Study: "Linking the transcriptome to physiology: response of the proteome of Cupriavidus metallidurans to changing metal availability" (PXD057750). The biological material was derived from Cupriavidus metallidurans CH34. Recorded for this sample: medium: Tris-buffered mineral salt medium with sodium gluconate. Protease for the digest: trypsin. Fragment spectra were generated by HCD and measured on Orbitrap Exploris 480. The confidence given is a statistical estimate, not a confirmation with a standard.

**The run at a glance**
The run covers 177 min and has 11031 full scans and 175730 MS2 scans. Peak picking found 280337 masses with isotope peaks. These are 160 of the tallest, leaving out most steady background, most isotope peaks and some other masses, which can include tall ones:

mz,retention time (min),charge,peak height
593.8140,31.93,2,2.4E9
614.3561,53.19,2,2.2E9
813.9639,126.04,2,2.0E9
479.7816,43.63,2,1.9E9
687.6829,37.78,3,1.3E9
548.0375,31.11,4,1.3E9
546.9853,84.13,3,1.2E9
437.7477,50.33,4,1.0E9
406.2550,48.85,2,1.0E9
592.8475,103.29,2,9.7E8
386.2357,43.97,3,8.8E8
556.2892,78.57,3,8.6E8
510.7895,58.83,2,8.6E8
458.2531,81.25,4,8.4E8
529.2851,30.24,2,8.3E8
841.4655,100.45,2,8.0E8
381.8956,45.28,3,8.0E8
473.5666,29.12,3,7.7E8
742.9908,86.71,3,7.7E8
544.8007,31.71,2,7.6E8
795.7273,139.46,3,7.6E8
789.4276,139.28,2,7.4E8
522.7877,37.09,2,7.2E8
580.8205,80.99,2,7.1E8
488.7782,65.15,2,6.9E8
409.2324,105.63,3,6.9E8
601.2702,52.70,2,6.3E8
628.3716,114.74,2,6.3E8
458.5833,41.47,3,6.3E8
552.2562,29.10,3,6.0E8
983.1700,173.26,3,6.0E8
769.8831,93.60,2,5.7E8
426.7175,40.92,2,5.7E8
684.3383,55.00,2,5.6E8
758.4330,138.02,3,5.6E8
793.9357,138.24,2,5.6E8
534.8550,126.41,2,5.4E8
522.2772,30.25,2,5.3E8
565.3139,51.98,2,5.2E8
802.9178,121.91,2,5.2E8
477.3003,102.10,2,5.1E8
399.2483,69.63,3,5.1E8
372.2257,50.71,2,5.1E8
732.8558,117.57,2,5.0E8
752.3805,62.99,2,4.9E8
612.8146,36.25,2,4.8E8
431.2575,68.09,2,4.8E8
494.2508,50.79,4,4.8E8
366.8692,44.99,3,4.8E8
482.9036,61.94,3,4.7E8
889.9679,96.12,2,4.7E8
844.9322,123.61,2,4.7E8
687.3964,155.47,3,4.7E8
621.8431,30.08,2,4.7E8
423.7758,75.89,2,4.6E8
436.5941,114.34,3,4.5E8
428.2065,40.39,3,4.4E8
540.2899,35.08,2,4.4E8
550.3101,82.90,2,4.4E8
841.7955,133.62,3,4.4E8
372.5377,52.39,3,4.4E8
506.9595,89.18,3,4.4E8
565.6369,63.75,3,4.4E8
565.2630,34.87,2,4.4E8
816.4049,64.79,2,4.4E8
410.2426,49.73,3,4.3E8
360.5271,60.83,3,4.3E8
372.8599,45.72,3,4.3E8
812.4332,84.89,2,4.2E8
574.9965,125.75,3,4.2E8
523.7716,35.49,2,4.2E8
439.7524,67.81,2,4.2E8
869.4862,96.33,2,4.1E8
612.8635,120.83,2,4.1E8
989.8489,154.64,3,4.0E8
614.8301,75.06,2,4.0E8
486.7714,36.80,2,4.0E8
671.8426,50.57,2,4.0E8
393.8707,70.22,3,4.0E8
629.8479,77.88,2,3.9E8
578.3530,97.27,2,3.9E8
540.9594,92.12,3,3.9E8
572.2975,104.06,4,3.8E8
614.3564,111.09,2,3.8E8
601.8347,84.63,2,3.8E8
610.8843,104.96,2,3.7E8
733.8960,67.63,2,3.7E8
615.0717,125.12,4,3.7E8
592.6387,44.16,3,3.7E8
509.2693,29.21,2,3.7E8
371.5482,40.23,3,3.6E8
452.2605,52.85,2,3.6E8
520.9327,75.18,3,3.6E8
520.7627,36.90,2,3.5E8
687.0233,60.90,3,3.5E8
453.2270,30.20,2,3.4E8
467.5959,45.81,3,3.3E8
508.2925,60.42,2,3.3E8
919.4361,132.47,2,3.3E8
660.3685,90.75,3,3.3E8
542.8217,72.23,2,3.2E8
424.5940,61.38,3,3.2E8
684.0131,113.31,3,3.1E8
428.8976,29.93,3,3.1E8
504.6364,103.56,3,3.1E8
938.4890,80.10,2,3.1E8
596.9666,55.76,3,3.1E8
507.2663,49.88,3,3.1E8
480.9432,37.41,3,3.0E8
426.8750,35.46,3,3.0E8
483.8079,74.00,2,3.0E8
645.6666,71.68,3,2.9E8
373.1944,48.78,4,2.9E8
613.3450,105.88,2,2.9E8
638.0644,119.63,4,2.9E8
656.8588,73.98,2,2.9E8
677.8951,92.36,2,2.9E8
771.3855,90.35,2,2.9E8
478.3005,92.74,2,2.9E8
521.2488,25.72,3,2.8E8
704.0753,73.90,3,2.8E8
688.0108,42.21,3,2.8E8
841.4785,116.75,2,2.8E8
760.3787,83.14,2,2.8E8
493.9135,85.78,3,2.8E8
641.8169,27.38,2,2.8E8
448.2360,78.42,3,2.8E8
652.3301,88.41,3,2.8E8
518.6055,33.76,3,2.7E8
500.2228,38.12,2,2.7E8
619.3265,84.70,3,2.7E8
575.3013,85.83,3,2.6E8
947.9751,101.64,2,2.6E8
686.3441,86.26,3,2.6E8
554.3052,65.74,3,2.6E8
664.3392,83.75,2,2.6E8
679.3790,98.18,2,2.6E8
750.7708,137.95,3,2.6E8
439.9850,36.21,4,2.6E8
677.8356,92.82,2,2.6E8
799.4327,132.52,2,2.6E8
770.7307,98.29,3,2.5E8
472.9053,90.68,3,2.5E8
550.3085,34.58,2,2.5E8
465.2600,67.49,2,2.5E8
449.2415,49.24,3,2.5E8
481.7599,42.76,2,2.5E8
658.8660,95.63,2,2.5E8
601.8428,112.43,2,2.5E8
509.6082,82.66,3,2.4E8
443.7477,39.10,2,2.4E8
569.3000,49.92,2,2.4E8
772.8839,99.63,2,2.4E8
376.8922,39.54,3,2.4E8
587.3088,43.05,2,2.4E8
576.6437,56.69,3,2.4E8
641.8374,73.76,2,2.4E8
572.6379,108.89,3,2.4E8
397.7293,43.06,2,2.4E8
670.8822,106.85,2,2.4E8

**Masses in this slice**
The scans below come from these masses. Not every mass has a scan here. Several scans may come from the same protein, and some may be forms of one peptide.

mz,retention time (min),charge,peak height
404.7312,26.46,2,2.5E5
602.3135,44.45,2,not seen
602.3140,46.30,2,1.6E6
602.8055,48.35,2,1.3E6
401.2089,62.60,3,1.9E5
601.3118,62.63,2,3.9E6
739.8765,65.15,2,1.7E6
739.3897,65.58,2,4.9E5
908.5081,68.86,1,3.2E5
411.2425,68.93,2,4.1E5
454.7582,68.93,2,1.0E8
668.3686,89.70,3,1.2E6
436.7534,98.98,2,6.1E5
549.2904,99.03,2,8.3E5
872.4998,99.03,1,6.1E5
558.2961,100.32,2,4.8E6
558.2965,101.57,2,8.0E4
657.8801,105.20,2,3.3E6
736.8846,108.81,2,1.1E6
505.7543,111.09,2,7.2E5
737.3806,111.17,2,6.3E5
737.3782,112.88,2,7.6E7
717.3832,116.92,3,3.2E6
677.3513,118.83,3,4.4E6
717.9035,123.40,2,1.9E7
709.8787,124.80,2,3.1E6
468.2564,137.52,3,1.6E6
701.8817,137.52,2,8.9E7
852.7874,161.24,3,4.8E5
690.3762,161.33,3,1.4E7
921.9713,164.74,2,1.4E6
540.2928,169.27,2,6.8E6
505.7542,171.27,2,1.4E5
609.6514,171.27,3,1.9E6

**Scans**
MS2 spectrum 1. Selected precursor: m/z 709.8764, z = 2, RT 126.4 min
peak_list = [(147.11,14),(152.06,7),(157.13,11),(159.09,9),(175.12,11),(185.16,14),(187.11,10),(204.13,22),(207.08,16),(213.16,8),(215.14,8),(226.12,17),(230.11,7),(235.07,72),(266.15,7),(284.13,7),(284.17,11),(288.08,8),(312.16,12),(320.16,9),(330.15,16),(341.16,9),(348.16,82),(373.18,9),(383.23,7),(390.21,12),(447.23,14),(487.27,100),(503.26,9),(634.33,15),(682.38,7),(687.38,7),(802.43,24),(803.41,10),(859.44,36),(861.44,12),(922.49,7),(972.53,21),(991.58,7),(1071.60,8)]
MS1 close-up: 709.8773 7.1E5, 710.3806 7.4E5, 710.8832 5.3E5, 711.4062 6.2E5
Suggested sequence: M[Oxidation]SLVLGPAFPWGK (confidence 99%)
Protein: TRAP dicarboxylate transporter, DctP subunit (Rmet_1150, Q1LP90)
Ions assigned: 147.11 is y1, 159.09 is Imm-W, 185.16 is internal LV-CO, 187.11 is y2-NH3, 204.13 is y2, 207.08 is a2, 213.16 is internal LV, 226.12 is internal GPA, 235.07 is b2, 320.16 is a3, 330.15 is b3-H2O, 341.16 is internal PWG, 348.16 is b3, 373.18 is y3-NH3, 383.23 is b4-CH4SO, 390.21 is y3, 447.23 is b4, 487.27 is y4, 634.33 is y5, 802.43 is y7, 859.44 is y8, 972.53 is y9, 1071.60 is y10

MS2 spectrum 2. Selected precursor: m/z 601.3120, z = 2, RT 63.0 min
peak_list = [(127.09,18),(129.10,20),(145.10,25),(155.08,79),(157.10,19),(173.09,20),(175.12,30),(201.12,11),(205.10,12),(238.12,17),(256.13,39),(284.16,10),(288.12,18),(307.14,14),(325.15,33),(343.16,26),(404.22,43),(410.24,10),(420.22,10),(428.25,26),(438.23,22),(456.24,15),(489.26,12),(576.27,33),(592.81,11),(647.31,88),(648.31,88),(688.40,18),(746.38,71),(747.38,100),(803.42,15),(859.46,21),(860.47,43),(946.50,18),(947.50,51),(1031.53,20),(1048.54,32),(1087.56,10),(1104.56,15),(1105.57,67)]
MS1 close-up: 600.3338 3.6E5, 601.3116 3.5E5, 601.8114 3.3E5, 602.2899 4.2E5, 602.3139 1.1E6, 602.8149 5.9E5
Suggested sequence: PGTSLVAGDQTR (confidence 99%)
Protein: TRAP dicarboxylate transporter, DctP subunit (Rmet_1150, Q1LP90)
Ions assigned: 127.09 is a2, 155.08 is b2, 175.12 is y1, 201.12 is internal SL, 238.12 is b3-H2O, 256.13 is b3, 325.15 is b4-H2O, 343.16 is b4, 404.22 is y3, 428.25 is a5, 438.23 is b5-H2O, 456.24 is b5, 576.27 is y5, 647.31 is y6, 746.38 is y7, 859.46 is y8, 946.50 is y9, 1104.56 is y11

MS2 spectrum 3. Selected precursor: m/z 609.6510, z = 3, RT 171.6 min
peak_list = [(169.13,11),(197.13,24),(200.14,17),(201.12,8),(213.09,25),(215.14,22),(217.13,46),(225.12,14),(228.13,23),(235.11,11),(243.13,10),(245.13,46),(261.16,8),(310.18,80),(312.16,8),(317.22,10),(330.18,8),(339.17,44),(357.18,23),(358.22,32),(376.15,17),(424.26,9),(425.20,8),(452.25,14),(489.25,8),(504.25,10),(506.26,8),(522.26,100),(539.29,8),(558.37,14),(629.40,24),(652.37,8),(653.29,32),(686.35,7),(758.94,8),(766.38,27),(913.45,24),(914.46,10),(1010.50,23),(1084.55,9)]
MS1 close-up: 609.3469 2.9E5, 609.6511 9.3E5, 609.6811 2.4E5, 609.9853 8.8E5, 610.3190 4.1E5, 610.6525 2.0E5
Suggested sequence: ELNLFSLPFLMPDYK (confidence 99%)
Protein: TRAP dicarboxylate transporter, DctP subunit (Rmet_1150, Q1LP90)
Ions assigned: 200.14 is internal LN-CO, 201.12 is internal SL, 213.09 is internal PD, 215.14 is a2, 217.13 is internal PF-CO, 225.12 is b2-H2O, 228.13 is internal LN, 235.11 is internal FS, 243.13 is b2, 245.13 is internal PF, 261.16 is internal LF, 310.18 is y2, 339.17 is b3-H2O, 357.18 is b3, 376.15 is internal PDY, 425.20 is y3, 452.25 is b4-H2O, 489.25 is internal PFLM, 504.25 is y4-H2O, 522.26 is y4, 653.29 is y5, 686.35 is b6-H2O, 766.38 is y6, 913.45 is y7, 1010.50 is y8

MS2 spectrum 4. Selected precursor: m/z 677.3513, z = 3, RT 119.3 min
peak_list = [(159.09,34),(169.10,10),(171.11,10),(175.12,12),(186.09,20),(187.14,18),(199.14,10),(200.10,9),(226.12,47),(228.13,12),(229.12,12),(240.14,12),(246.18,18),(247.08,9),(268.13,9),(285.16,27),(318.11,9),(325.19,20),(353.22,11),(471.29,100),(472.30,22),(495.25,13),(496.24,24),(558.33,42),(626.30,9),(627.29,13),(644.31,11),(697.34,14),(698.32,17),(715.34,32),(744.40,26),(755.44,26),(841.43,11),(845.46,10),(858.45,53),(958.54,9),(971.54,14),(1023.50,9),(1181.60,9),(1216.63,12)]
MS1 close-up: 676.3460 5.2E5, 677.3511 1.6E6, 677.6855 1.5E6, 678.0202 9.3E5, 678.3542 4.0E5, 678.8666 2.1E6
Suggested sequence: QGVIDMAVGSTINWSPQVK (confidence 99%)
Protein: TRAP dicarboxylate transporter, DctP subunit (Rmet_1150, Q1LP90)
Ions assigned: 159.09 is Imm-W, 171.11 is internal AV, 186.09 is b2, 226.12 is internal PQ, 228.13 is internal IN, 229.12 is internal ID, 246.18 is y2, 247.08 is internal DM, 268.13 is b3-NH3, 285.16 is b3, 318.11 is internal DMA, 325.19 is internal PQV, 471.29 is y4, 495.25 is b5-H2O, 496.24 is b5-NH3, 558.33 is y5, 626.30 is b6-H2O, 627.29 is b6-NH3, 644.31 is b6, 697.34 is b7-H2O, 698.32 is b7-NH3, 715.34 is b7, 744.40 is y6, 841.43 is y7-NH3, 858.45 is y7, 971.54 is y8, 1216.63 is y11

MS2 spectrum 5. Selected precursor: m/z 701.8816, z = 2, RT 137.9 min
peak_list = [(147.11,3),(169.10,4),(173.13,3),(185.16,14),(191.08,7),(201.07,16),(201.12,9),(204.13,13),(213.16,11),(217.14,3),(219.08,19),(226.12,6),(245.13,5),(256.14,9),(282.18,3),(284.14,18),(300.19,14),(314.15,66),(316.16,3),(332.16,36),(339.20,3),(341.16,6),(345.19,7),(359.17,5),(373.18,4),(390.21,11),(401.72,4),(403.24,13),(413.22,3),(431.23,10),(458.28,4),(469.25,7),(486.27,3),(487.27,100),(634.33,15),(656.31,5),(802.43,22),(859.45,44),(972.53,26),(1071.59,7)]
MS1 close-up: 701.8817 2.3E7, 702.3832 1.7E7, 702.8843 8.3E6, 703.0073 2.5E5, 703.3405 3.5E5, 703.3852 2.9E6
Relative to scan 1, this peptide measures about 15.99 Da lighter. Shared peaks include that scan's y2, y3, y4, y5, y7, y8, y9 and y10. Shifted by that mass: scan 1's b2 to 219.08, b3 to 332.16, b4 to 431.23.
Suggested sequence: MSLVLGPAFPWGK (confidence 99%)
Protein: TRAP dicarboxylate transporter, DctP subunit (Rmet_1150, Q1LP90)
Ions assigned: 147.11 is y1, 169.10 is internal PA, 173.13 is internal SL-CO, 185.16 is internal LV-CO, 191.08 is a2, 201.07 is b2-H2O, 201.12 is internal SL, 204.13 is y2, 213.16 is internal LV, 217.14 is internal FP-CO, 219.08 is b2, 226.12 is internal GPA, 245.13 is internal FP, 256.14 is internal PW-CO, 282.18 is internal SLV-H2O, 284.14 is internal PW, 300.19 is internal SLV, 314.15 is b3-H2O, 316.16 is internal PAF, 332.16 is b3, 339.20 is internal LGPA, 341.16 is internal PWG, 373.18 is y3-NH3, 390.21 is y3, 401.72 is y7^2, 403.24 is a4, 413.22 is b4-H2O, 431.23 is b4, 469.25 is y4-H2O, 487.27 is y4, 634.33 is y5, 656.31 is internal PAFPWG, 802.43 is y7, 859.45 is y8, 972.53 is y9, 1071.59 is y10

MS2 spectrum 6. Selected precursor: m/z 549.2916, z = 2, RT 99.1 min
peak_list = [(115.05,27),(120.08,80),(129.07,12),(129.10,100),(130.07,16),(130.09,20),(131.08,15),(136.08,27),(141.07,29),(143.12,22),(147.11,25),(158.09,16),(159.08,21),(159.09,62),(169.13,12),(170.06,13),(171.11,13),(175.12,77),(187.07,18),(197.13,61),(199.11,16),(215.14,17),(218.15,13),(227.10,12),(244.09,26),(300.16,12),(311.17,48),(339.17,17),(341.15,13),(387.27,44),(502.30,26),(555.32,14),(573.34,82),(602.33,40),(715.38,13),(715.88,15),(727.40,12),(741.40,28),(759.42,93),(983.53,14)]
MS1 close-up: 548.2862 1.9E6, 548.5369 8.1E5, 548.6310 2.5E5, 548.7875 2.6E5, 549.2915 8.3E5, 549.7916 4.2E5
Suggested sequence: GGE[Dehydrated]IWADLVR (confidence 50%)
Protein: TRAP dicarboxylate transporter, DctP subunit (Rmet_1150, Q1LP90), if the peptide is right
Ions assigned: 115.05 is b2, 158.09 is y1-NH3, 159.08 is internal AD-CO, 159.09 is Imm-W, 175.12 is y1, 187.07 is internal AD, 300.16 is internal ADL, 311.17 is a4, 339.17 is b4, 387.27 is y3, 502.30 is y4, 555.32 is y5-H2O, 573.34 is y5, 741.40 is y6-H2O, 759.42 is y6, 983.53 is y8

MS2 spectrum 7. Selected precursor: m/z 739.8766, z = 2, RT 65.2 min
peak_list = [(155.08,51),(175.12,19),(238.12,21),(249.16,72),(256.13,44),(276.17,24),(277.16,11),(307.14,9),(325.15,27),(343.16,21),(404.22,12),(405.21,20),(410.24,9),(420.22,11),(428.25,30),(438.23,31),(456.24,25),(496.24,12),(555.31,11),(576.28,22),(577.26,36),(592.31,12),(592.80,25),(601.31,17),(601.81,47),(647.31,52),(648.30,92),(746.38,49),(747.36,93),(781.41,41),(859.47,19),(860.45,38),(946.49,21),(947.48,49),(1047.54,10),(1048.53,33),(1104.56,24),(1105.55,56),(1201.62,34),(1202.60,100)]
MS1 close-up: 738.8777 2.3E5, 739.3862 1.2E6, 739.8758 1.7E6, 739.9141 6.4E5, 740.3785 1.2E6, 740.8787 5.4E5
Suggested sequence: LYPGTSLVAGDQ[Deamidated]TR (confidence 90%)
Protein: TRAP dicarboxylate transporter, DctP subunit (Rmet_1150, Q1LP90)
Ions assigned: 155.08 is internal PG, 175.12 is y1, 238.12 is internal PGT-H2O, 249.16 is a2, 256.13 is internal PGT, 276.17 is y2, 277.16 is b2, 343.16 is internal PGTS, 405.21 is y3, 456.24 is internal PGTSL, 555.31 is internal PGTSLV, 577.26 is y5, 592.80 is y12-H2O^2, 601.81 is y12^2, 648.30 is y6, 747.36 is y7, 860.45 is y8, 947.48 is y9, 1048.53 is y10, 1105.55 is y11, 1202.60 is y12

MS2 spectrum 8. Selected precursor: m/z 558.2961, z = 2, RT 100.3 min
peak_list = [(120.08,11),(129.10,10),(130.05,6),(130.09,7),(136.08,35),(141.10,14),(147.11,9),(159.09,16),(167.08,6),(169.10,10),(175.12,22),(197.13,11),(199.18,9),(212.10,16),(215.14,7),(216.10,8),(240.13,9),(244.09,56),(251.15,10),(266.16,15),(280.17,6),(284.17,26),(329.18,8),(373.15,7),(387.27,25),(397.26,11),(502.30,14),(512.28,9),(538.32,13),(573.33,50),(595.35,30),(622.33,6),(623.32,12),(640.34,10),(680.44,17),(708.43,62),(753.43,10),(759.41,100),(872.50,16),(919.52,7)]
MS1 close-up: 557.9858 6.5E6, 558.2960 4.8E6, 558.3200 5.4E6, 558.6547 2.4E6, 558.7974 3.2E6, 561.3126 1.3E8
Suggested sequence: GGEIWADLVR (confidence 99%)
Protein: TRAP dicarboxylate transporter, DctP subunit (Rmet_1150, Q1LP90)
Ions assigned: 159.09 is Imm-W, 175.12 is y1, 216.10 is a3, 244.09 is b3, 373.15 is internal WAD, 387.27 is y3, 502.30 is y4, 573.33 is y5, 759.41 is y6, 872.50 is y7

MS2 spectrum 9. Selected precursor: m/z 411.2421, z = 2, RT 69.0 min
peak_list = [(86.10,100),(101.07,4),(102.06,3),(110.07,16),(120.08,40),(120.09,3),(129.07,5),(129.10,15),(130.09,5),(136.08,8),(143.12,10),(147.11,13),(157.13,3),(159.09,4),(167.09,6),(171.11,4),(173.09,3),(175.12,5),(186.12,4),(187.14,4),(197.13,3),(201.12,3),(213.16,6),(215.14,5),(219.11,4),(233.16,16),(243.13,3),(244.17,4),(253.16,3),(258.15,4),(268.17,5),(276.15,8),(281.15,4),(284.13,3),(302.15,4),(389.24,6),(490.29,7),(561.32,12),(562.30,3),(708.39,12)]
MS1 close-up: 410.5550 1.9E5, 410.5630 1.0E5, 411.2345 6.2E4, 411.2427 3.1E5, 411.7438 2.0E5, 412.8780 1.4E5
Suggested sequence: IFATLEK (confidence 99%)
Protein: TRAP dicarboxylate transporter, DctP subunit (Rmet_1150, Q1LP90)
Ions assigned: 86.10 is Imm-L/I, 102.06 is Imm-E, 120.08 is Imm-F, 129.10 is y1-H2O, 130.09 is y1-NH3, 147.11 is y1, 173.09 is internal AT, 187.14 is internal TL-CO, 197.13 is internal TL-H2O, 215.14 is internal TL, 219.11 is internal FA, 233.16 is a2, 243.13 is internal LE, 258.15 is y2-H2O, 276.15 is y2, 389.24 is y3, 490.29 is y4, 561.32 is y5, 708.39 is y6

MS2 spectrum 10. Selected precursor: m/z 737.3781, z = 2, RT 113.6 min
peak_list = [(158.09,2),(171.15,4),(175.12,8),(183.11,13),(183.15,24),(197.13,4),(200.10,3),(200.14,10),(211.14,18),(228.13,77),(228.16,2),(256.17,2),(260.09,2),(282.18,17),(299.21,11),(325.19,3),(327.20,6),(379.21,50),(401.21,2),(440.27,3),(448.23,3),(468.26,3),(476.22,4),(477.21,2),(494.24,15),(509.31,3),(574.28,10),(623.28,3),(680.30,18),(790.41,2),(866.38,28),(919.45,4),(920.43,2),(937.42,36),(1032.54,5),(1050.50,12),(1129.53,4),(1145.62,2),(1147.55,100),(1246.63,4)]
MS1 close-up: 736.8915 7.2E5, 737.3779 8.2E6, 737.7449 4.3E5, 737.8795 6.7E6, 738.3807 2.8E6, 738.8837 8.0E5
Suggested sequence: AGVVPLAWGEN[Deamidated]GFR (confidence 99%)
Protein: TRAP dicarboxylate transporter, DctP subunit (Rmet_1150, Q1LP90)
Ions assigned: 158.09 is y1-NH3, 175.12 is y1, 183.15 is internal PL-CO, 197.13 is internal VP, 200.14 is a3, 211.14 is internal PL, 228.13 is b3, 256.17 is internal GVV, 282.18 is internal PLA, 299.21 is a4, 327.20 is b4, 379.21 is y3, 476.22 is y4-H2O, 477.21 is y4-NH3, 494.24 is y4, 574.28 is y10^2, 623.28 is y5, 680.30 is y6, 866.38 is y7, 937.42 is y8, 1050.50 is y9, 1129.53 is y10-H2O, 1147.55 is y10, 1246.63 is y11

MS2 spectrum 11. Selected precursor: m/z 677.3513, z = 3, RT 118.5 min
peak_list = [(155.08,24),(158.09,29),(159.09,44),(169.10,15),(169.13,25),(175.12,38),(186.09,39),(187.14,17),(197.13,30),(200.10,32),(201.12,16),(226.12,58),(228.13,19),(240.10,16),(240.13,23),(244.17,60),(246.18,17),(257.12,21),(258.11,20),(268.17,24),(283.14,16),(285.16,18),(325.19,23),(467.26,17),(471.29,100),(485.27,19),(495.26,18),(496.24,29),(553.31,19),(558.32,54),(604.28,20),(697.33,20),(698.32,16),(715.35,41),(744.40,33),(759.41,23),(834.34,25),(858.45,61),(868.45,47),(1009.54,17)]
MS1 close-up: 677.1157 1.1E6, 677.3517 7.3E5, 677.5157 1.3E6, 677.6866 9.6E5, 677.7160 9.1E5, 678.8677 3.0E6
Same precursor as scan 4. Recurring here: that scan's b2, b3, b7, y2, y4, y5, y6 and y7.
Suggested sequence: QGVIDMAVGSTINWSPQVK (confidence 99%)
Protein: TRAP dicarboxylate transporter, DctP subunit (Rmet_1150, Q1LP90)
Ions assigned: 158.09 is a2, 159.09 is Imm-W, 186.09 is b2, 226.12 is internal PQ, 228.13 is internal IN, 246.18 is y2, 285.16 is b3, 325.19 is internal PQV, 471.29 is y4, 495.26 is b5-H2O, 496.24 is b5-NH3, 558.32 is y5, 697.33 is b7-H2O, 698.32 is b7-NH3, 715.35 is b7, 744.40 is y6, 759.41 is y14^2, 858.45 is y7

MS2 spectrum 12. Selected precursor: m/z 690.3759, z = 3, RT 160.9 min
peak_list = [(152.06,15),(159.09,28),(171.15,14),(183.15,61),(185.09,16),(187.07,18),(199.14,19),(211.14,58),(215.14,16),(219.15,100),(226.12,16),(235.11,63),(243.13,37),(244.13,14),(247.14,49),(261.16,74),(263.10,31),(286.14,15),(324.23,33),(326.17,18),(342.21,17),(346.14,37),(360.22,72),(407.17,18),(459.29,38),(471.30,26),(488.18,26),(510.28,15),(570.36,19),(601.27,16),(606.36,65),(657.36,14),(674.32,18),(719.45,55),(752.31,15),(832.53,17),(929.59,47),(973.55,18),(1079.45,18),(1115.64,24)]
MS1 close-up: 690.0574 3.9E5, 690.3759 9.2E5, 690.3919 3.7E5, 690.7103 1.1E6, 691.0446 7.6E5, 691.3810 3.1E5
Suggested sequence: FVTTWGYVADPLIFVVNK (confidence 99%)
Protein: TRAP dicarboxylate transporter, DctP subunit (Rmet_1150, Q1LP90)
Ions assigned: 159.09 is Imm-W, 171.15 is internal VV-CO, 183.15 is internal PL-CO, 187.07 is internal AD, 199.14 is internal VV, 211.14 is internal PL, 219.15 is a2, 244.13 is y2-NH3, 247.14 is b2, 261.16 is y2, 286.14 is internal VAD, 324.23 is internal PLI, 326.17 is internal DPL, 360.22 is y3, 407.17 is internal WGY, 459.29 is y4, 471.30 is internal PLIF, 570.36 is internal PLIFV, 606.36 is y5, 674.32 is b6-H2O, 719.45 is y6, 832.53 is y7, 929.59 is y8, 1115.64 is y10

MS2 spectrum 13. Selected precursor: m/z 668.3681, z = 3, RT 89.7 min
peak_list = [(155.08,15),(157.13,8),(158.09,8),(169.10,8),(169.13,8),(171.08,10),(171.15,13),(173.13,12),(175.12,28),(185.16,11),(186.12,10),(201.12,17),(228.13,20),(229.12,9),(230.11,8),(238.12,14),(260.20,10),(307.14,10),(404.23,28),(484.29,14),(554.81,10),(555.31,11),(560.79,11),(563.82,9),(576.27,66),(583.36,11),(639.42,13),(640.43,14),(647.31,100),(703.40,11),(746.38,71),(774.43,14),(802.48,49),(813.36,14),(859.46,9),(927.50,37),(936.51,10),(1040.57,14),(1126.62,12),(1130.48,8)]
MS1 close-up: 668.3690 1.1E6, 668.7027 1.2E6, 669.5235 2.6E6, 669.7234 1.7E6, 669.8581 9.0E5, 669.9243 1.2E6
Suggested sequence: INIK[Carbamidomethyl]LYPGTSLVAGDQTR (confidence 40%)
Protein: TRAP dicarboxylate transporter, DctP subunit (Rmet_1150, Q1LP90), if the peptide is right
Ions assigned: 155.08 is internal PG, 158.09 is y1-NH3, 173.13 is internal SL-CO, 175.12 is y1, 201.12 is internal SL, 228.13 is b2, 230.11 is internal QT, 404.23 is y3, 555.31 is internal PGTSLV, 563.82 is b10-H2O^2, 576.27 is y5, 639.42 is b5, 647.31 is y6, 746.38 is y7, 802.48 is b6, 859.46 is y8, 936.51 is y17-H2O^2, 1040.57 is b9-NH3, 1126.62 is b10-H2O

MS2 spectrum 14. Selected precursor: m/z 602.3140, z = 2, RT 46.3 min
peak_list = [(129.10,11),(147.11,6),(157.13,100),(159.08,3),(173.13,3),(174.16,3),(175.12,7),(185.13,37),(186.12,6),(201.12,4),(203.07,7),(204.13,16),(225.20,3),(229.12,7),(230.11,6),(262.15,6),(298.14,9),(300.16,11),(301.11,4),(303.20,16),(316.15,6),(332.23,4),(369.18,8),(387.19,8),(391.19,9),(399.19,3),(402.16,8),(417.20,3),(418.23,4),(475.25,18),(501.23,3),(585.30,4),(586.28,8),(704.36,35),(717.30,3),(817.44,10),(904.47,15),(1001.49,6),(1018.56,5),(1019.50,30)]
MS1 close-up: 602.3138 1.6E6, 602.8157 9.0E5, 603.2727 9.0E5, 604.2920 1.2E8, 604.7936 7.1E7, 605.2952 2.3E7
Suggested sequence: ALDSLTQGDVGK (confidence 99%)
Protein: TRAP dicarboxylate transporter, DctP subunit (Rmet_1150, Q1LP90)
Ions assigned: 129.10 is y1-H2O, 147.11 is y1, 157.13 is a2, 173.13 is internal SL-CO, 185.13 is b2, 186.12 is y2-H2O, 201.12 is internal SL, 203.07 is internal DS, 204.13 is y2, 229.12 is internal LD, 230.11 is internal TQ, 298.14 is internal LDS-H2O, 300.16 is b3, 301.11 is internal QGD, 303.20 is y3, 316.15 is internal LDS, 369.18 is b4-H2O, 387.19 is b4, 402.16 is internal TQGD, 417.20 is internal DSLT, 418.23 is y4, 475.25 is y5, 585.30 is y6-H2O, 586.28 is y6-NH3, 704.36 is y7, 817.44 is y8, 904.47 is y9, 1001.49 is y10-H2O, 1019.50 is y10

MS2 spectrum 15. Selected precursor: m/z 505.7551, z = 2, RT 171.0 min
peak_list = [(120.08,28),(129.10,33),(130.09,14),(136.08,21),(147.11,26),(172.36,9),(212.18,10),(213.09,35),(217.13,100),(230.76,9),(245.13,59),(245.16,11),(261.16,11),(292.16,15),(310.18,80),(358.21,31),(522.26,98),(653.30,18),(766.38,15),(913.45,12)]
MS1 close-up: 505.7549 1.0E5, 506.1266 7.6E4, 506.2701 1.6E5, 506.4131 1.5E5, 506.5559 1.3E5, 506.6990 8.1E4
Against scan 3, this peptide measures about 816.44 Da lighter. The two peak together, so the shorter may have broken off the longer in the ion source. Shared peaks include scan 3's y2, y4, y5, y6 and y7.
Suggested sequence: PFLMPDYK (confidence 99%)
Protein: TRAP dicarboxylate transporter, DctP subunit (Rmet_1150, Q1LP90)
Ions assigned: 120.08 is Imm-F, 129.10 is y1-H2O, 130.09 is y1-NH3, 136.08 is Imm-Y, 147.11 is y1, 213.09 is internal PD, 217.13 is a2, 245.13 is b2, 261.16 is internal FL, 310.18 is y2, 358.21 is b3, 522.26 is y4, 653.30 is y5, 766.38 is y6, 913.45 is y7

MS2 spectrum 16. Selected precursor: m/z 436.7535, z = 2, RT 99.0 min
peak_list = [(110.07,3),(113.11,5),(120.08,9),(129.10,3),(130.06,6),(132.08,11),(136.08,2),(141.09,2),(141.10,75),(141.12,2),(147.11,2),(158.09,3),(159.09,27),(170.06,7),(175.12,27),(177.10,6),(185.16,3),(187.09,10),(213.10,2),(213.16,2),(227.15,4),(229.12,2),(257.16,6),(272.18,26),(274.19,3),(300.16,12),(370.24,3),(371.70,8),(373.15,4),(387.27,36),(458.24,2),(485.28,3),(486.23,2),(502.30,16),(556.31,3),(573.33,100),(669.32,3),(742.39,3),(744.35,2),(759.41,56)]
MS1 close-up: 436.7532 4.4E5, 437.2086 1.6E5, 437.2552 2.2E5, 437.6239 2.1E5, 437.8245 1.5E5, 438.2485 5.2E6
Against scan 8, the neutral mass is about 243.09 Da lighter. Recurring here: that scan's y1, y3, y4, y5 and y6.
Suggested sequence: IWADLVR (confidence 99%)
Protein: TRAP dicarboxylate transporter, DctP subunit (Rmet_1150, Q1LP90)
Ions assigned: 158.09 is y1-NH3, 159.09 is Imm-W, 175.12 is y1, 185.16 is internal LV-CO, 213.16 is internal LV, 229.12 is internal DL, 257.16 is y2-NH3, 272.18 is a2, 274.19 is y2, 370.24 is y3-NH3, 371.70 is y6-NH3^2, 373.15 is internal WAD, 387.27 is y3, 485.28 is y4-NH3, 486.23 is b4, 502.30 is y4, 556.31 is y5-NH3, 573.33 is y5, 742.39 is y6-NH3, 759.41 is y6

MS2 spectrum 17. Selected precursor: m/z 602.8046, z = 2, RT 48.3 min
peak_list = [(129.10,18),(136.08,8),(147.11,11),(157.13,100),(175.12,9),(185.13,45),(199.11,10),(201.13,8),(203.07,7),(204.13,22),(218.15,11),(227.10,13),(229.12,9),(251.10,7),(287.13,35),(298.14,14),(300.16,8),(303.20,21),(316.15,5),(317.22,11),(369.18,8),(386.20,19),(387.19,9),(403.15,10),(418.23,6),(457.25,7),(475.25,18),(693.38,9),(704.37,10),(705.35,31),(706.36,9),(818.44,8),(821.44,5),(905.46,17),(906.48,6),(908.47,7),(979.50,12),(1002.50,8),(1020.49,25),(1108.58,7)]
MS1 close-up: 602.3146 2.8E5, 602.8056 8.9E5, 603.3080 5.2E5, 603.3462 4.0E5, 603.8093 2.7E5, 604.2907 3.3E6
Relative to scan 14, the neutral mass is about 0.98 Da heavier. Recurring here: that scan's b2, b3, b4, y1, y2, y3, y4 and y5. Shifted by that mass: that scan's y7 to 705.35, y8 to 818.44, y9 to 905.46, y10 to 1020.49.
Suggested sequence: ALDSLTQ[Deamidated]GDVGK (confidence 95%)
Protein: TRAP dicarboxylate transporter, DctP subunit (Rmet_1150, Q1LP90)
Ions assigned: 129.10 is y1-H2O, 147.11 is y1, 157.13 is a2, 185.13 is b2, 201.13 is internal SL, 203.07 is internal DS, 204.13 is y2, 229.12 is internal LD, 300.16 is b3, 303.20 is y3, 316.15 is internal LDS, 369.18 is b4-H2O, 387.19 is b4, 403.15 is internal TQ[Deamidated]GD, 418.23 is y4, 457.25 is y5-H2O, 475.25 is y5, 705.35 is y7, 818.44 is y8, 905.46 is y9, 1020.49 is y10

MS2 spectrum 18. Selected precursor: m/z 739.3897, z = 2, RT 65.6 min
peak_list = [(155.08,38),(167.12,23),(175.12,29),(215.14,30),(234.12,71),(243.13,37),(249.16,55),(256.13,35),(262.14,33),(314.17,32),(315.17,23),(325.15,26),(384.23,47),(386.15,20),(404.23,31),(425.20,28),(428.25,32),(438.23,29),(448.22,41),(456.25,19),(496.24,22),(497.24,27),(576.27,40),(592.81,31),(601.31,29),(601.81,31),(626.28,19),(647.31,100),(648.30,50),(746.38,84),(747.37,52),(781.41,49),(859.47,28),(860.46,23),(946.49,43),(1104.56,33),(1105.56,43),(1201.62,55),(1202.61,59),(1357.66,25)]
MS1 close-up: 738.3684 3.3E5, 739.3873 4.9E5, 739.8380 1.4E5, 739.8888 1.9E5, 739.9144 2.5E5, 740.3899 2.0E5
Against scan 7, this peptide measures about 0.97 Da lighter. Shared peaks include scan 7's y1. Moved by the same mass: that scan's y6 to 647.31, y7 to 746.38, y8 to 859.47, y9 to 946.49, y11 to 1104.56.
Suggested sequence: LYPGTSLVAGDQTR (confidence 90%)
Protein: TRAP dicarboxylate transporter, DctP subunit (Rmet_1150, Q1LP90)
Ions assigned: 155.08 is internal PG, 175.12 is y1, 249.16 is a2, 256.13 is internal PGT, 404.23 is y3, 456.25 is internal PGTSL, 576.27 is y5, 592.81 is y12-NH3^2, 601.31 is y12^2, 601.81 is y12^2 isotope, 647.31 is y6, 746.38 is y7, 859.47 is y8, 946.49 is y9, 1104.56 is y11, 1105.56 is y11 isotope, 1201.62 is y12, 1202.61 is b12

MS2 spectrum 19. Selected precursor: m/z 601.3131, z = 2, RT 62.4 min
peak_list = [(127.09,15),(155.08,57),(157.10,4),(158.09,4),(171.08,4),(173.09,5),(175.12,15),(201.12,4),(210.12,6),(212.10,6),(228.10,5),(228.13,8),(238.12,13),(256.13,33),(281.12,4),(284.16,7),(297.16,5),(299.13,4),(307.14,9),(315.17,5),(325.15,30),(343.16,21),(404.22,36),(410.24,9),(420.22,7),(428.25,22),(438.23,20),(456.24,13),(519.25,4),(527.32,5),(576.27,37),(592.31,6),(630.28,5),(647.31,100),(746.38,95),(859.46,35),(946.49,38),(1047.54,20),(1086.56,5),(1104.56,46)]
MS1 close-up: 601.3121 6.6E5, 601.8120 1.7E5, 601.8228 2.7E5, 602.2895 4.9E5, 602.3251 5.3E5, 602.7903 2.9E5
Same precursor as scan 2. Shared peaks include scan 2's y1, y3, y5, y6, y7, y8, y9 and y11.
Suggested sequence: PGTSLVAGDQTR (confidence 99%)
Protein: TRAP dicarboxylate transporter, DctP subunit (Rmet_1150, Q1LP90)
Ions assigned: 127.09 is a2, 155.08 is b2, 158.09 is y1-NH3, 175.12 is y1, 201.12 is internal SL, 228.13 is a3, 238.12 is b3-H2O, 256.13 is b3, 315.17 is a4, 325.15 is b4-H2O, 343.16 is b4, 404.22 is y3, 428.25 is a5, 438.23 is b5-H2O, 456.24 is b5, 519.25 is y4, 576.27 is y5, 592.31 is p-H2O^2, 630.28 is y6-NH3, 647.31 is y6, 746.38 is y7, 859.46 is y8, 946.49 is y9, 1047.54 is y10, 1086.56 is y11-H2O, 1104.56 is y11

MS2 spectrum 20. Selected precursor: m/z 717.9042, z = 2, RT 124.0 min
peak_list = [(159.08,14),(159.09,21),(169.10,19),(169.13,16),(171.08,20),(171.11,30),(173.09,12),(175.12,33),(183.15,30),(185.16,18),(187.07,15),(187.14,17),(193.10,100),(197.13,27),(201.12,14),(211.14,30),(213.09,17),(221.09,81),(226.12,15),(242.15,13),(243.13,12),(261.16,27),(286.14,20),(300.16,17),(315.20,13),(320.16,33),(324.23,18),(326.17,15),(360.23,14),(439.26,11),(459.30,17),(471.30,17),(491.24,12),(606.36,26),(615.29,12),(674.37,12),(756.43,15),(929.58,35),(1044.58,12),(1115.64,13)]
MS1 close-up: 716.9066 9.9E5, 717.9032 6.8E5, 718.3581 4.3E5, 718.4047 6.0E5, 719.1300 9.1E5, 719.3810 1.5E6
Against scan 12, the neutral mass is about 634.31 Da lighter. The peaks in common include that scan's y2, y3, y4, y5, y8 and y10.
Suggested sequence: GYVADPLIFVVNK (confidence 99%)
Protein: TRAP dicarboxylate transporter, DctP subunit (Rmet_1150, Q1LP90)
Ions assigned: 193.10 is a2, 221.09 is b2, 261.16 is y2, 286.14 is internal VAD, 320.16 is b3, 324.23 is internal PLI, 326.17 is internal DPL, 360.23 is y3, 439.26 is internal DPLI, 459.30 is y4, 471.30 is internal PLIF, 606.36 is y5, 929.58 is y8, 1115.64 is y10

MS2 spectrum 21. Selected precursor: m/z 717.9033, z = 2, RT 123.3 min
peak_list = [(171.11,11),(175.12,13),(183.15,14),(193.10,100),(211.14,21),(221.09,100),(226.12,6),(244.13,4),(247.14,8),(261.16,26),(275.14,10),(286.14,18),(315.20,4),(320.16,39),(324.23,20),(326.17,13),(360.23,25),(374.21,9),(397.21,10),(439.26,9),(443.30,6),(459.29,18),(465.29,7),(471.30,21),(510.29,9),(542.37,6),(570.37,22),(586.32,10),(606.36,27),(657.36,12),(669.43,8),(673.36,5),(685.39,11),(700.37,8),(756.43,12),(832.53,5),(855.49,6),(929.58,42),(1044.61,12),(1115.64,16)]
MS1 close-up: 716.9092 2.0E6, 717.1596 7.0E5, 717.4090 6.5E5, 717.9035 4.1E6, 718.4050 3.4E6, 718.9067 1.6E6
Same precursor as scan 20. Recurring here: scan 20's b2, b3, y2, y3, y4, y5, y8 and y10.
Suggested sequence: GYVADPLIFVVNK (confidence 99%)
Protein: TRAP dicarboxylate transporter, DctP subunit (Rmet_1150, Q1LP90)
Ions assigned: 171.11 is internal VA, 183.15 is internal PL-CO, 193.10 is a2, 211.14 is internal PL, 221.09 is b2, 244.13 is y2-NH3, 247.14 is internal FV, 261.16 is y2, 286.14 is internal VAD, 320.16 is b3, 324.23 is internal PLI, 326.17 is internal DPL, 360.23 is y3, 397.21 is internal ADPL, 439.26 is internal DPLI, 459.29 is y4, 465.29 is y8^2, 471.30 is internal PLIF, 570.37 is internal PLIFV, 606.36 is y5, 669.43 is internal PLIFVV, 832.53 is y7, 929.58 is y8, 1044.61 is y9, 1115.64 is y10

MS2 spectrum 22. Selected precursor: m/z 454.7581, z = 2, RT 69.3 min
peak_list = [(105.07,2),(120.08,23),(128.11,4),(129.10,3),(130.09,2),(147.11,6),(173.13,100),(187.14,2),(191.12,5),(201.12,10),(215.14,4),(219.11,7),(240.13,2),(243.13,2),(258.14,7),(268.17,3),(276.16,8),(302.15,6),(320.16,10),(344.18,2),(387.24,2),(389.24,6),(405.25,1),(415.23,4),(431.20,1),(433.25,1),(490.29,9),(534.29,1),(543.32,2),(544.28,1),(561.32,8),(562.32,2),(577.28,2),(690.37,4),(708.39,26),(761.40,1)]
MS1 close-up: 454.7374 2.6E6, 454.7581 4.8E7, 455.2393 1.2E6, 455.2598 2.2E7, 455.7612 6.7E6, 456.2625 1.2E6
Relative to scan 9, the neutral mass is about 87.03 Da heavier. The two peak together, so the shorter may have broken off the longer in the ion source. Shared peaks include that scan's y1, y2, y3, y4, y5 and y6.
Suggested sequence: SIFATLEK (confidence 99%)
Protein: TRAP dicarboxylate transporter, DctP subunit (Rmet_1150, Q1LP90)
Ions assigned: 120.08 is Imm-F, 129.10 is y1-H2O, 130.09 is y1-NH3, 147.11 is y1, 173.13 is a2, 187.14 is internal TL-CO, 191.12 is internal FA-CO, 201.12 is b2, 215.14 is internal TL, 219.11 is internal FA, 243.13 is internal LE, 258.14 is y2-H2O, 276.16 is y2, 302.15 is internal FAT-H2O, 320.16 is internal FAT, 344.18 is internal TLE, 389.24 is y3, 433.25 is internal IFAT, 490.29 is y4, 543.32 is y5-H2O, 561.32 is y5, 708.39 is y6

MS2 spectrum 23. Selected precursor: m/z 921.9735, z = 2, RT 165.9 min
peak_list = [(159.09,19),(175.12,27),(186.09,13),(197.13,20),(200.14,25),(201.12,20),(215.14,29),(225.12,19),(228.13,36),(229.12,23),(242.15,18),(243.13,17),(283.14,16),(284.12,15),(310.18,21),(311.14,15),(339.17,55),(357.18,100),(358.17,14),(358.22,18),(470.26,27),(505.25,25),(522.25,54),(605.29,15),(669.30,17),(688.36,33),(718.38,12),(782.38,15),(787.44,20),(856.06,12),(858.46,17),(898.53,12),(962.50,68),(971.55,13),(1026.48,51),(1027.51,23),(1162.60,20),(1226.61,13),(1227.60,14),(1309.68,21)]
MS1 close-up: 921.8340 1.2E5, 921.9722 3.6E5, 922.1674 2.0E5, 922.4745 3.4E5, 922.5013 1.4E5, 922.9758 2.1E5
Against scan 3, this peptide measures about 16.00 Da heavier. Recurring here: scan 3's b2, b3, y2 and y4. Shifted by that mass: that scan's y5 to 669.30, y6 to 782.38, y8 to 1026.48.
Suggested sequence: ELNLFSLPFLM[Oxidation]PDYK (confidence 99%)
Protein: TRAP dicarboxylate transporter, DctP subunit (Rmet_1150, Q1LP90)
Ions assigned: 200.14 is internal LN-CO, 201.12 is internal SL, 215.14 is a2, 225.12 is b2-H2O, 228.13 is internal LN, 243.13 is b2, 310.18 is y2, 339.17 is b3-H2O, 357.18 is b3, 470.26 is b4, 505.25 is y8-NH3^2, 522.25 is y4, 605.29 is y10-NH3^2, 669.30 is y5, 718.38 is y6-CH4SO, 782.38 is y6, 962.50 is y8-CH4SO, 1026.48 is y8, 1226.61 is y10, 1227.60 is y10 isotope, 1309.68 is y11-CH4SO

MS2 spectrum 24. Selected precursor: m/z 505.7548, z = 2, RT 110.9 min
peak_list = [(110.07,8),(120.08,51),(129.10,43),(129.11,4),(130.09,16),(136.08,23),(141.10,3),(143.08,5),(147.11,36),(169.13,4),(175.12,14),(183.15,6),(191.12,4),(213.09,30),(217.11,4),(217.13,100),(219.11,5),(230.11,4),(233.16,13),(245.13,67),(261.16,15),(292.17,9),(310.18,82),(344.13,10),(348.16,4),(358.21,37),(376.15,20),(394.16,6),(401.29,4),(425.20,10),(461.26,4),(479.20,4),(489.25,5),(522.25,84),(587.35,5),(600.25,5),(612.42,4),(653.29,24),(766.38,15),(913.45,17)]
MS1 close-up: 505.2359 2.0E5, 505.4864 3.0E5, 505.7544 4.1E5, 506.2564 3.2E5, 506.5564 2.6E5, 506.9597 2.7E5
Same precursor as scan 15, but 60 min earlier. Shared peaks include scan 15's b2, b3, y1, y2, y4, y5, y6 and y7.
Suggested sequence: PFLMPDYK (confidence 99%)
Protein: TRAP dicarboxylate transporter, DctP subunit (Rmet_1150, Q1LP90)
Ions assigned: 120.08 is Imm-F, 129.10 is y1-H2O, 130.09 is y1-NH3, 136.08 is Imm-Y, 147.11 is y1, 213.09 is internal PD, 217.13 is a2, 233.16 is internal FL-CO, 245.13 is b2, 261.16 is internal FL, 292.17 is y2-H2O, 310.18 is y2, 344.13 is internal MPD, 358.21 is b3, 376.15 is internal PDY, 425.20 is y3, 522.25 is y4, 653.29 is y5, 766.38 is y6, 913.45 is y7

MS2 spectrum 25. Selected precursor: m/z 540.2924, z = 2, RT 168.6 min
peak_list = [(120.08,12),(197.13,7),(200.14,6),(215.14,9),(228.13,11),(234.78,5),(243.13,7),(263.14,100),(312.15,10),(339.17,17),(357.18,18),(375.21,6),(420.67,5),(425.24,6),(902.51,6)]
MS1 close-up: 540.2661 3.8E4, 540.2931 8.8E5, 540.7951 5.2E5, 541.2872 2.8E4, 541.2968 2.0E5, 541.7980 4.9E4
Compared with scan 3, the neutral mass is about 747.36 Da lighter. Shared peaks include that scan's b2 and b3. Shifted by that mass: that scan's y8 to 263.14 (y2 here).
Suggested sequence: ELNLFSLPF (confidence 70%)
Protein: TRAP dicarboxylate transporter, DctP subunit (Rmet_1150, Q1LP90), if the peptide is right
Ions assigned: 120.08 is Imm-F, 200.14 is internal LN-CO, 215.14 is a2, 228.13 is internal LN, 243.13 is b2, 263.14 is y2, 339.17 is b3-H2O, 357.18 is b3

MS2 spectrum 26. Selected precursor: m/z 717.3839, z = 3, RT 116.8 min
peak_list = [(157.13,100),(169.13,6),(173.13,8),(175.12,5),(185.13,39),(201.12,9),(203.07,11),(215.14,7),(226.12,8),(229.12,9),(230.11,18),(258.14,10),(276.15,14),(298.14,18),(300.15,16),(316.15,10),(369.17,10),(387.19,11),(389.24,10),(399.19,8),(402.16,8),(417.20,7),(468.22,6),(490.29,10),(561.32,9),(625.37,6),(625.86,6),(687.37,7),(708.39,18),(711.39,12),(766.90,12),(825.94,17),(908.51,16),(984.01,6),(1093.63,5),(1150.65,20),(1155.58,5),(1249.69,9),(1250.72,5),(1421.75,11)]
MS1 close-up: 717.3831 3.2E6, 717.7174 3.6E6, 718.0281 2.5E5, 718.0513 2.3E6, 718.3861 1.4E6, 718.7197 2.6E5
Compared with scan 14, this peptide measures about 946.52 Da heavier. Recurring here: scan 14's b2, b3 and b4. Shifted by that mass: scan 14's y1 to 1093.63 (y9 here), y2 to 1150.65 (y10 here), y5 to 1421.75 (y13 here).
Suggested sequence: ALDSLTQGDVGK[Carbamidomethyl]SIFATLEK (confidence 90%)
Protein: TRAP dicarboxylate transporter, DctP subunit (Rmet_1150, Q1LP90)
Ions assigned: 157.13 is a2, 173.13 is internal SL-CO, 185.13 is b2, 201.12 is internal SL, 203.07 is internal DS, 215.14 is internal LT, 229.12 is internal LD, 230.11 is internal TQ, 258.14 is y2-H2O, 276.15 is y2, 298.14 is internal LDS-H2O, 300.15 is b3, 316.15 is internal LDS, 369.17 is b4-H2O, 387.19 is b4, 389.24 is y3, 402.16 is internal TQGD, 417.20 is internal DSLT, 490.29 is y4, 561.32 is y5, 625.37 is y11^2, 708.39 is y6, 711.39 is y13^2, 766.90 is y14-NH3^2, 825.94 is y15^2, 908.51 is y8, 1093.63 is y9, 1150.65 is y10, 1421.75 is y13

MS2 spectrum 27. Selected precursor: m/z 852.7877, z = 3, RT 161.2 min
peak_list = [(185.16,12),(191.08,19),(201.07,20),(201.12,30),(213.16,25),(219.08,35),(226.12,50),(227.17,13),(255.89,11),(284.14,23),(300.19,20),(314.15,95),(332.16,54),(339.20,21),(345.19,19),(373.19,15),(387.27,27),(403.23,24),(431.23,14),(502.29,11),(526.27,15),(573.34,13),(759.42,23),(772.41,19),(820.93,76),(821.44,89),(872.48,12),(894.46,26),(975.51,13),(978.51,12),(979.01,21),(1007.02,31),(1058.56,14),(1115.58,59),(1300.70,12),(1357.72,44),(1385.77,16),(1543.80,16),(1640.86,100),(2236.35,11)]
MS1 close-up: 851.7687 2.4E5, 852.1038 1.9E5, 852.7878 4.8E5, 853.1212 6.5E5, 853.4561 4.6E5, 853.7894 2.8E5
Relative to scan 5, this peptide measures about 1153.59 Da heavier. Recurring here: scan 5's b2, b3 and b4. Moved by the same mass, divided by the ion's charge: that scan's y1 to 1300.70 (y11 here), y2 to 1357.72 (y12 here), y3 to 1543.80 (y13 here), y4 to 1640.86 (y14 here), y7^2 to 978.51 (y17^2 here).
Suggested sequence: MSLVLGPAFPWGK[Carbamidomethyl]GGEIWADLVR (confidence 75%)
Protein: TRAP dicarboxylate transporter, DctP subunit (Rmet_1150, Q1LP90), if the peptide is right
Ions assigned: 185.16 is internal LV-CO, 191.08 is a2, 201.07 is b2-H2O, 201.12 is internal SL, 213.16 is internal LV, 219.08 is b2, 226.12 is internal GPA, 284.14 is internal PW, 300.19 is internal SLV, 314.15 is b3-H2O, 332.16 is b3, 339.20 is internal LGPA, 373.19 is internal GPAF, 387.27 is y3, 403.23 is a4, 431.23 is b4, 526.27 is internal PWGK[Carbamidomethyl], 573.34 is y5, 759.42 is y6, 772.41 is y13^2, 820.93 is y14^2, 821.44 is y14^2 isotope, 894.46 is y15^2, 978.51 is y17^2, 979.01 is y17^2 isotope, 1007.02 is y18^2, 1058.56 is y9, 1115.58 is y10, 1300.70 is y11, 1357.72 is y12, 1543.80 is y13, 1640.86 is y14

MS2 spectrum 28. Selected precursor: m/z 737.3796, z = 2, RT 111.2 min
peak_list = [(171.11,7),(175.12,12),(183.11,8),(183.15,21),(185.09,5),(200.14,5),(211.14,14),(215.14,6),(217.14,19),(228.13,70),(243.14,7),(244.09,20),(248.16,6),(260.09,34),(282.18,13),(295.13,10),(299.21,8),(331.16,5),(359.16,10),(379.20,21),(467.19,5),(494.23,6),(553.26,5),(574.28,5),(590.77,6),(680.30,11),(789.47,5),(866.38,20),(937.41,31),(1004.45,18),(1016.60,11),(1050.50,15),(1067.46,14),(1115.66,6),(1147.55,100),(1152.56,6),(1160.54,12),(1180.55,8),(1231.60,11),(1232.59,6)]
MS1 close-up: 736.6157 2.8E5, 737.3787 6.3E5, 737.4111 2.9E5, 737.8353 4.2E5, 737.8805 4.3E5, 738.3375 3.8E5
The same precursor as scan 10, but 2 min earlier. The peaks in common include scan 10's y3, y4, y6, y7, y8, y9, y10 and y10^2.
Suggested sequence: AGVVPLAWGEN[Deamidated]GFR (confidence 99%)
Protein: TRAP dicarboxylate transporter, DctP subunit (Rmet_1150, Q1LP90)
Ions assigned: 175.12 is y1, 183.15 is internal PL-CO, 200.14 is a3, 211.14 is internal PL, 228.13 is b3, 282.18 is internal PLA, 379.20 is y3, 494.23 is y4, 574.28 is y10^2, 680.30 is y6, 866.38 is y7, 937.41 is y8, 1050.50 is y9, 1147.55 is y10, 1152.56 is b12

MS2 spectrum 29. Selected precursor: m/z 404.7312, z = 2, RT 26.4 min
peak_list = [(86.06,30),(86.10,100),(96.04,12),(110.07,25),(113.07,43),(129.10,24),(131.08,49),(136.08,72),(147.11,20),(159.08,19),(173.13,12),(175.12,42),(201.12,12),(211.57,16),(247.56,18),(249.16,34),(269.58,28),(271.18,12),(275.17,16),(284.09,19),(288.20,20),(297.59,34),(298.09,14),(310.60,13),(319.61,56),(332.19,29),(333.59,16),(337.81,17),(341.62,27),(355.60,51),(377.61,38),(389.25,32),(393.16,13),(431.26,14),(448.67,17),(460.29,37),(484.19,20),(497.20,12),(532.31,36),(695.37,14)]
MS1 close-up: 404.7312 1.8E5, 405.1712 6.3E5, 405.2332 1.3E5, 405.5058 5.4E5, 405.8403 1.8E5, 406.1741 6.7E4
Suggested sequence: LYTVGQK (confidence 99%)
Protein: TRAP dicarboxylate transporter, DctP subunit (Rmet_1150, Q1LP90)
Ions assigned: 86.10 is Imm-L/I, 129.10 is y1-H2O, 136.08 is Imm-Y, 147.11 is y1, 249.16 is a2, 275.17 is y2, 332.19 is y3, 431.26 is y4, 532.31 is y5, 695.37 is y6

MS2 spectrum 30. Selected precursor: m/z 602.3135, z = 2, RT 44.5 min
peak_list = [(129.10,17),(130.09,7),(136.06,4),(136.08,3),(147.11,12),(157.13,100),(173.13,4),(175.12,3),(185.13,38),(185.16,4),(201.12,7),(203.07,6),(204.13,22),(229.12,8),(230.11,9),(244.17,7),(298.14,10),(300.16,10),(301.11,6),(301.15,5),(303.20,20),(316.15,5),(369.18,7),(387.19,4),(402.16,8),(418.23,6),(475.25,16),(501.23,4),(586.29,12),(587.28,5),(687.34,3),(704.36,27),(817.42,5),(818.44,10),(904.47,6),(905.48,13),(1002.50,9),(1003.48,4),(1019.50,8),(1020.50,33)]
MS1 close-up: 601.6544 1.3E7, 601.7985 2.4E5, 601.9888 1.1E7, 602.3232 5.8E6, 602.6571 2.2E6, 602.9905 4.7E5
Same precursor as scan 14, but 2 min earlier. The peaks in common include that scan's y1, y2, y3, y4, y5, y7, y9 and y10.
Suggested sequence: ALDSLTQGDVGK (confidence 99%)
Protein: TRAP dicarboxylate transporter, DctP subunit (Rmet_1150, Q1LP90)
Ions assigned: 129.10 is y1-H2O, 130.09 is y1-NH3, 147.11 is y1, 157.13 is a2, 173.13 is internal SL-CO, 185.13 is b2, 201.12 is internal SL, 203.07 is internal DS, 204.13 is y2, 229.12 is internal LD, 230.11 is internal TQ, 298.14 is internal LDS-H2O, 300.16 is b3, 301.11 is internal QGD, 303.20 is y3, 316.15 is internal LDS, 369.18 is b4-H2O, 387.19 is b4, 402.16 is internal TQGD, 418.23 is y4, 475.25 is y5, 586.29 is y6-NH3, 704.36 is y7, 904.47 is y9, 1019.50 is y10

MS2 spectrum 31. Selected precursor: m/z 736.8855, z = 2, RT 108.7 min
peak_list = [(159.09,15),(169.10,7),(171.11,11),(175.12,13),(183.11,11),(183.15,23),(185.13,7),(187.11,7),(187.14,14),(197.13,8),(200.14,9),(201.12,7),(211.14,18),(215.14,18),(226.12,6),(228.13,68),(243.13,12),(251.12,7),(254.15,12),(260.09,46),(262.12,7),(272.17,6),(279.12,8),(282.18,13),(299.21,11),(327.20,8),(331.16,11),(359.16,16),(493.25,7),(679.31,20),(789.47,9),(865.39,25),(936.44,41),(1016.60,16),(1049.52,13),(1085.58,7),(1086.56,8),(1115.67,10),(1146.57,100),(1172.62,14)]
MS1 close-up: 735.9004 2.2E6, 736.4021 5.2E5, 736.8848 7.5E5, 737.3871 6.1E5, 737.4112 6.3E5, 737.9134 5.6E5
Compared with scan 10, this peptide measures about 0.99 Da lighter. Shared peaks include that scan's b3, b4 and y1. Moved by the same mass: scan 10's y4 to 493.25, y6 to 679.31, y7 to 865.39, y8 to 936.44, y9 to 1049.52.
Suggested sequence: AGVVPLAWGENGFR (confidence 99%)
Protein: TRAP dicarboxylate transporter, DctP subunit (Rmet_1150, Q1LP90)
Ions assigned: 159.09 is Imm-W, 175.12 is y1, 183.15 is internal PL-CO, 185.13 is internal LA, 197.13 is internal VP, 200.14 is a3, 211.14 is internal PL, 228.13 is b3, 282.18 is internal PLA, 299.21 is a4, 327.20 is b4, 493.25 is y4, 679.31 is y6, 865.39 is y7, 936.44 is y8, 1049.52 is y9, 1146.57 is y10
Likely interfering peptide: SGDVVNLDITVITK/2 at m/z 737.41, with 260.09 is b3, 359.16 is b4, 789.47 is y7, 1016.60 is y9, 1115.67 is y10

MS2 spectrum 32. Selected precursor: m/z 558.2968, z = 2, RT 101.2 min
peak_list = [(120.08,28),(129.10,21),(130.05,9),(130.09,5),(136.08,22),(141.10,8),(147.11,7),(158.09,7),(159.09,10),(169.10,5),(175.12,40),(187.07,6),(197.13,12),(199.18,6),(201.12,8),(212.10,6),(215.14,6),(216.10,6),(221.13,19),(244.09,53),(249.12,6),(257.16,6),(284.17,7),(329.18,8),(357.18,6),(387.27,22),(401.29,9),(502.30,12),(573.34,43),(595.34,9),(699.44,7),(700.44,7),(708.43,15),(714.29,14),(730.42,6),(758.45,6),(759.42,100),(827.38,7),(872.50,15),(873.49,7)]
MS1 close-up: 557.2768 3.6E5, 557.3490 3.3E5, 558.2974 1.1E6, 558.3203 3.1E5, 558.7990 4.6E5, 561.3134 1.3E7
Same precursor as scan 8. Shared peaks include scan 8's b3, y1, y3, y4, y5, y6 and y7.
Suggested sequence: GGEIWADLVR (confidence 99%)
Protein: TRAP dicarboxylate transporter, DctP subunit (Rmet_1150, Q1LP90)
Ions assigned: 158.09 is y1-NH3, 159.09 is Imm-W, 175.12 is y1, 187.07 is internal GE, 216.10 is a3, 244.09 is b3, 257.16 is y2-NH3, 329.18 is a4, 357.18 is b4, 387.27 is y3, 502.30 is y4, 573.34 is y5, 759.42 is y6, 872.50 is y7

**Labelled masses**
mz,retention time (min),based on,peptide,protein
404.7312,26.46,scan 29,LYTVGQK,"TRAP dicarboxylate transporter, DctP subunit (Q1LP90)"
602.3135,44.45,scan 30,ALDSLTQGDVGK,"TRAP dicarboxylate transporter, DctP subunit (Q1LP90)"
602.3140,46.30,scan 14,ALDSLTQGDVGK,"TRAP dicarboxylate transporter, DctP subunit (Q1LP90)"
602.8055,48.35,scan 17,ALDSLTQ[Deamidated]GDVGK,"TRAP dicarboxylate transporter, DctP subunit (Q1LP90)"
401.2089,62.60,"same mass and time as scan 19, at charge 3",PGTSLVAGDQTR,"TRAP dicarboxylate transporter, DctP subunit (Q1LP90)"
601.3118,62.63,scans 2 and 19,PGTSLVAGDQTR,"TRAP dicarboxylate transporter, DctP subunit (Q1LP90)"
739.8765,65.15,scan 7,LYPGTSLVAGDQ[Deamidated]TR,"TRAP dicarboxylate transporter, DctP subunit (Q1LP90)"
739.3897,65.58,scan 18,LYPGTSLVAGDQTR,"TRAP dicarboxylate transporter, DctP subunit (Q1LP90)"
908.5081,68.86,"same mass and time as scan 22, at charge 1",SIFATLEK,"TRAP dicarboxylate transporter, DctP subunit (Q1LP90)"
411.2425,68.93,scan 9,IFATLEK,"TRAP dicarboxylate transporter, DctP subunit (Q1LP90)"
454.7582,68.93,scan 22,SIFATLEK,"TRAP dicarboxylate transporter, DctP subunit (Q1LP90)"
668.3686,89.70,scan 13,INIK[Carbamidomethyl]LYPGTSLVAGDQTR (only a guess),"TRAP dicarboxylate transporter, DctP subunit (Q1LP90), if the peptide is right"
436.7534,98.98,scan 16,IWADLVR,"TRAP dicarboxylate transporter, DctP subunit (Q1LP90)"
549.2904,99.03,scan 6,GGE[Dehydrated]IWADLVR (only a guess),"TRAP dicarboxylate transporter, DctP subunit (Q1LP90), if the peptide is right"
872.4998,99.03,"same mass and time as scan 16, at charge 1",IWADLVR,"TRAP dicarboxylate transporter, DctP subunit (Q1LP90)"
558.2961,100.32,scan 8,GGEIWADLVR,"TRAP dicarboxylate transporter, DctP subunit (Q1LP90)"
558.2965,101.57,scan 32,GGEIWADLVR,"TRAP dicarboxylate transporter, DctP subunit (Q1LP90)"
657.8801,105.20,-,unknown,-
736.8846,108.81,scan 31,AGVVPLAWGENGFR,"TRAP dicarboxylate transporter, DctP subunit (Q1LP90)"
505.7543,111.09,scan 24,PFLMPDYK,"TRAP dicarboxylate transporter, DctP subunit (Q1LP90)"
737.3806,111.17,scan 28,AGVVPLAWGEN[Deamidated]GFR,"TRAP dicarboxylate transporter, DctP subunit (Q1LP90)"
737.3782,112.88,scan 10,AGVVPLAWGEN[Deamidated]GFR,"TRAP dicarboxylate transporter, DctP subunit (Q1LP90)"
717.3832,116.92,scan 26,ALDSLTQGDVGK[Carbamidomethyl]SIFATLEK,"TRAP dicarboxylate transporter, DctP subunit (Q1LP90)"
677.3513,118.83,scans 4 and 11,QGVIDMAVGSTINWSPQVK,"TRAP dicarboxylate transporter, DctP subunit (Q1LP90)"
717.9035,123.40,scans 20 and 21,GYVADPLIFVVNK,"TRAP dicarboxylate transporter, DctP subunit (Q1LP90)"
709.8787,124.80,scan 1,M[Oxidation]SLVLGPAFPWGK,"TRAP dicarboxylate transporter, DctP subunit (Q1LP90)"
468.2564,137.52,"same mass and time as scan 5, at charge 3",MSLVLGPAFPWGK,"TRAP dicarboxylate transporter, DctP subunit (Q1LP90)"
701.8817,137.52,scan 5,MSLVLGPAFPWGK,"TRAP dicarboxylate transporter, DctP subunit (Q1LP90)"
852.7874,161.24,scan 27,MSLVLGPAFPWGK[Carbamidomethyl]GGEIWADLVR (uncertain),"TRAP dicarboxylate transporter, DctP subunit (Q1LP90), if the peptide is right"
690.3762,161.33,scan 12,FVTTWGYVADPLIFVVNK,"TRAP dicarboxylate transporter, DctP subunit (Q1LP90)"
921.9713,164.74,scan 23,ELNLFSLPFLM[Oxidation]PDYK,"TRAP dicarboxylate transporter, DctP subunit (Q1LP90)"
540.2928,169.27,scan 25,ELNLFSLPF (uncertain),"TRAP dicarboxylate transporter, DctP subunit (Q1LP90), if the peptide is right"
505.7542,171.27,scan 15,PFLMPDYK,"TRAP dicarboxylate transporter, DctP subunit (Q1LP90)"
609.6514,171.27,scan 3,ELNLFSLPFLMPDYK,"TRAP dicarboxylate transporter, DctP subunit (Q1LP90)"

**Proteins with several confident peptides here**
- Scans 1, 2, 3, 4, 5, 7, 8, 9, 10, 11, 12, 14, 15, 16, 17, 18, 19, 20, 21, 22, 23, 24, 26, 28, 29, 30, 31 and 32: 16 peptides of TRAP dicarboxylate transporter, DctP subunit (Rmet_1150, Q1LP90). These scans cover residues 35-57, 68-81, 88-155 and 226-250 of its 343 residues. Scans 6, 13, 25 and 27 may belong here too.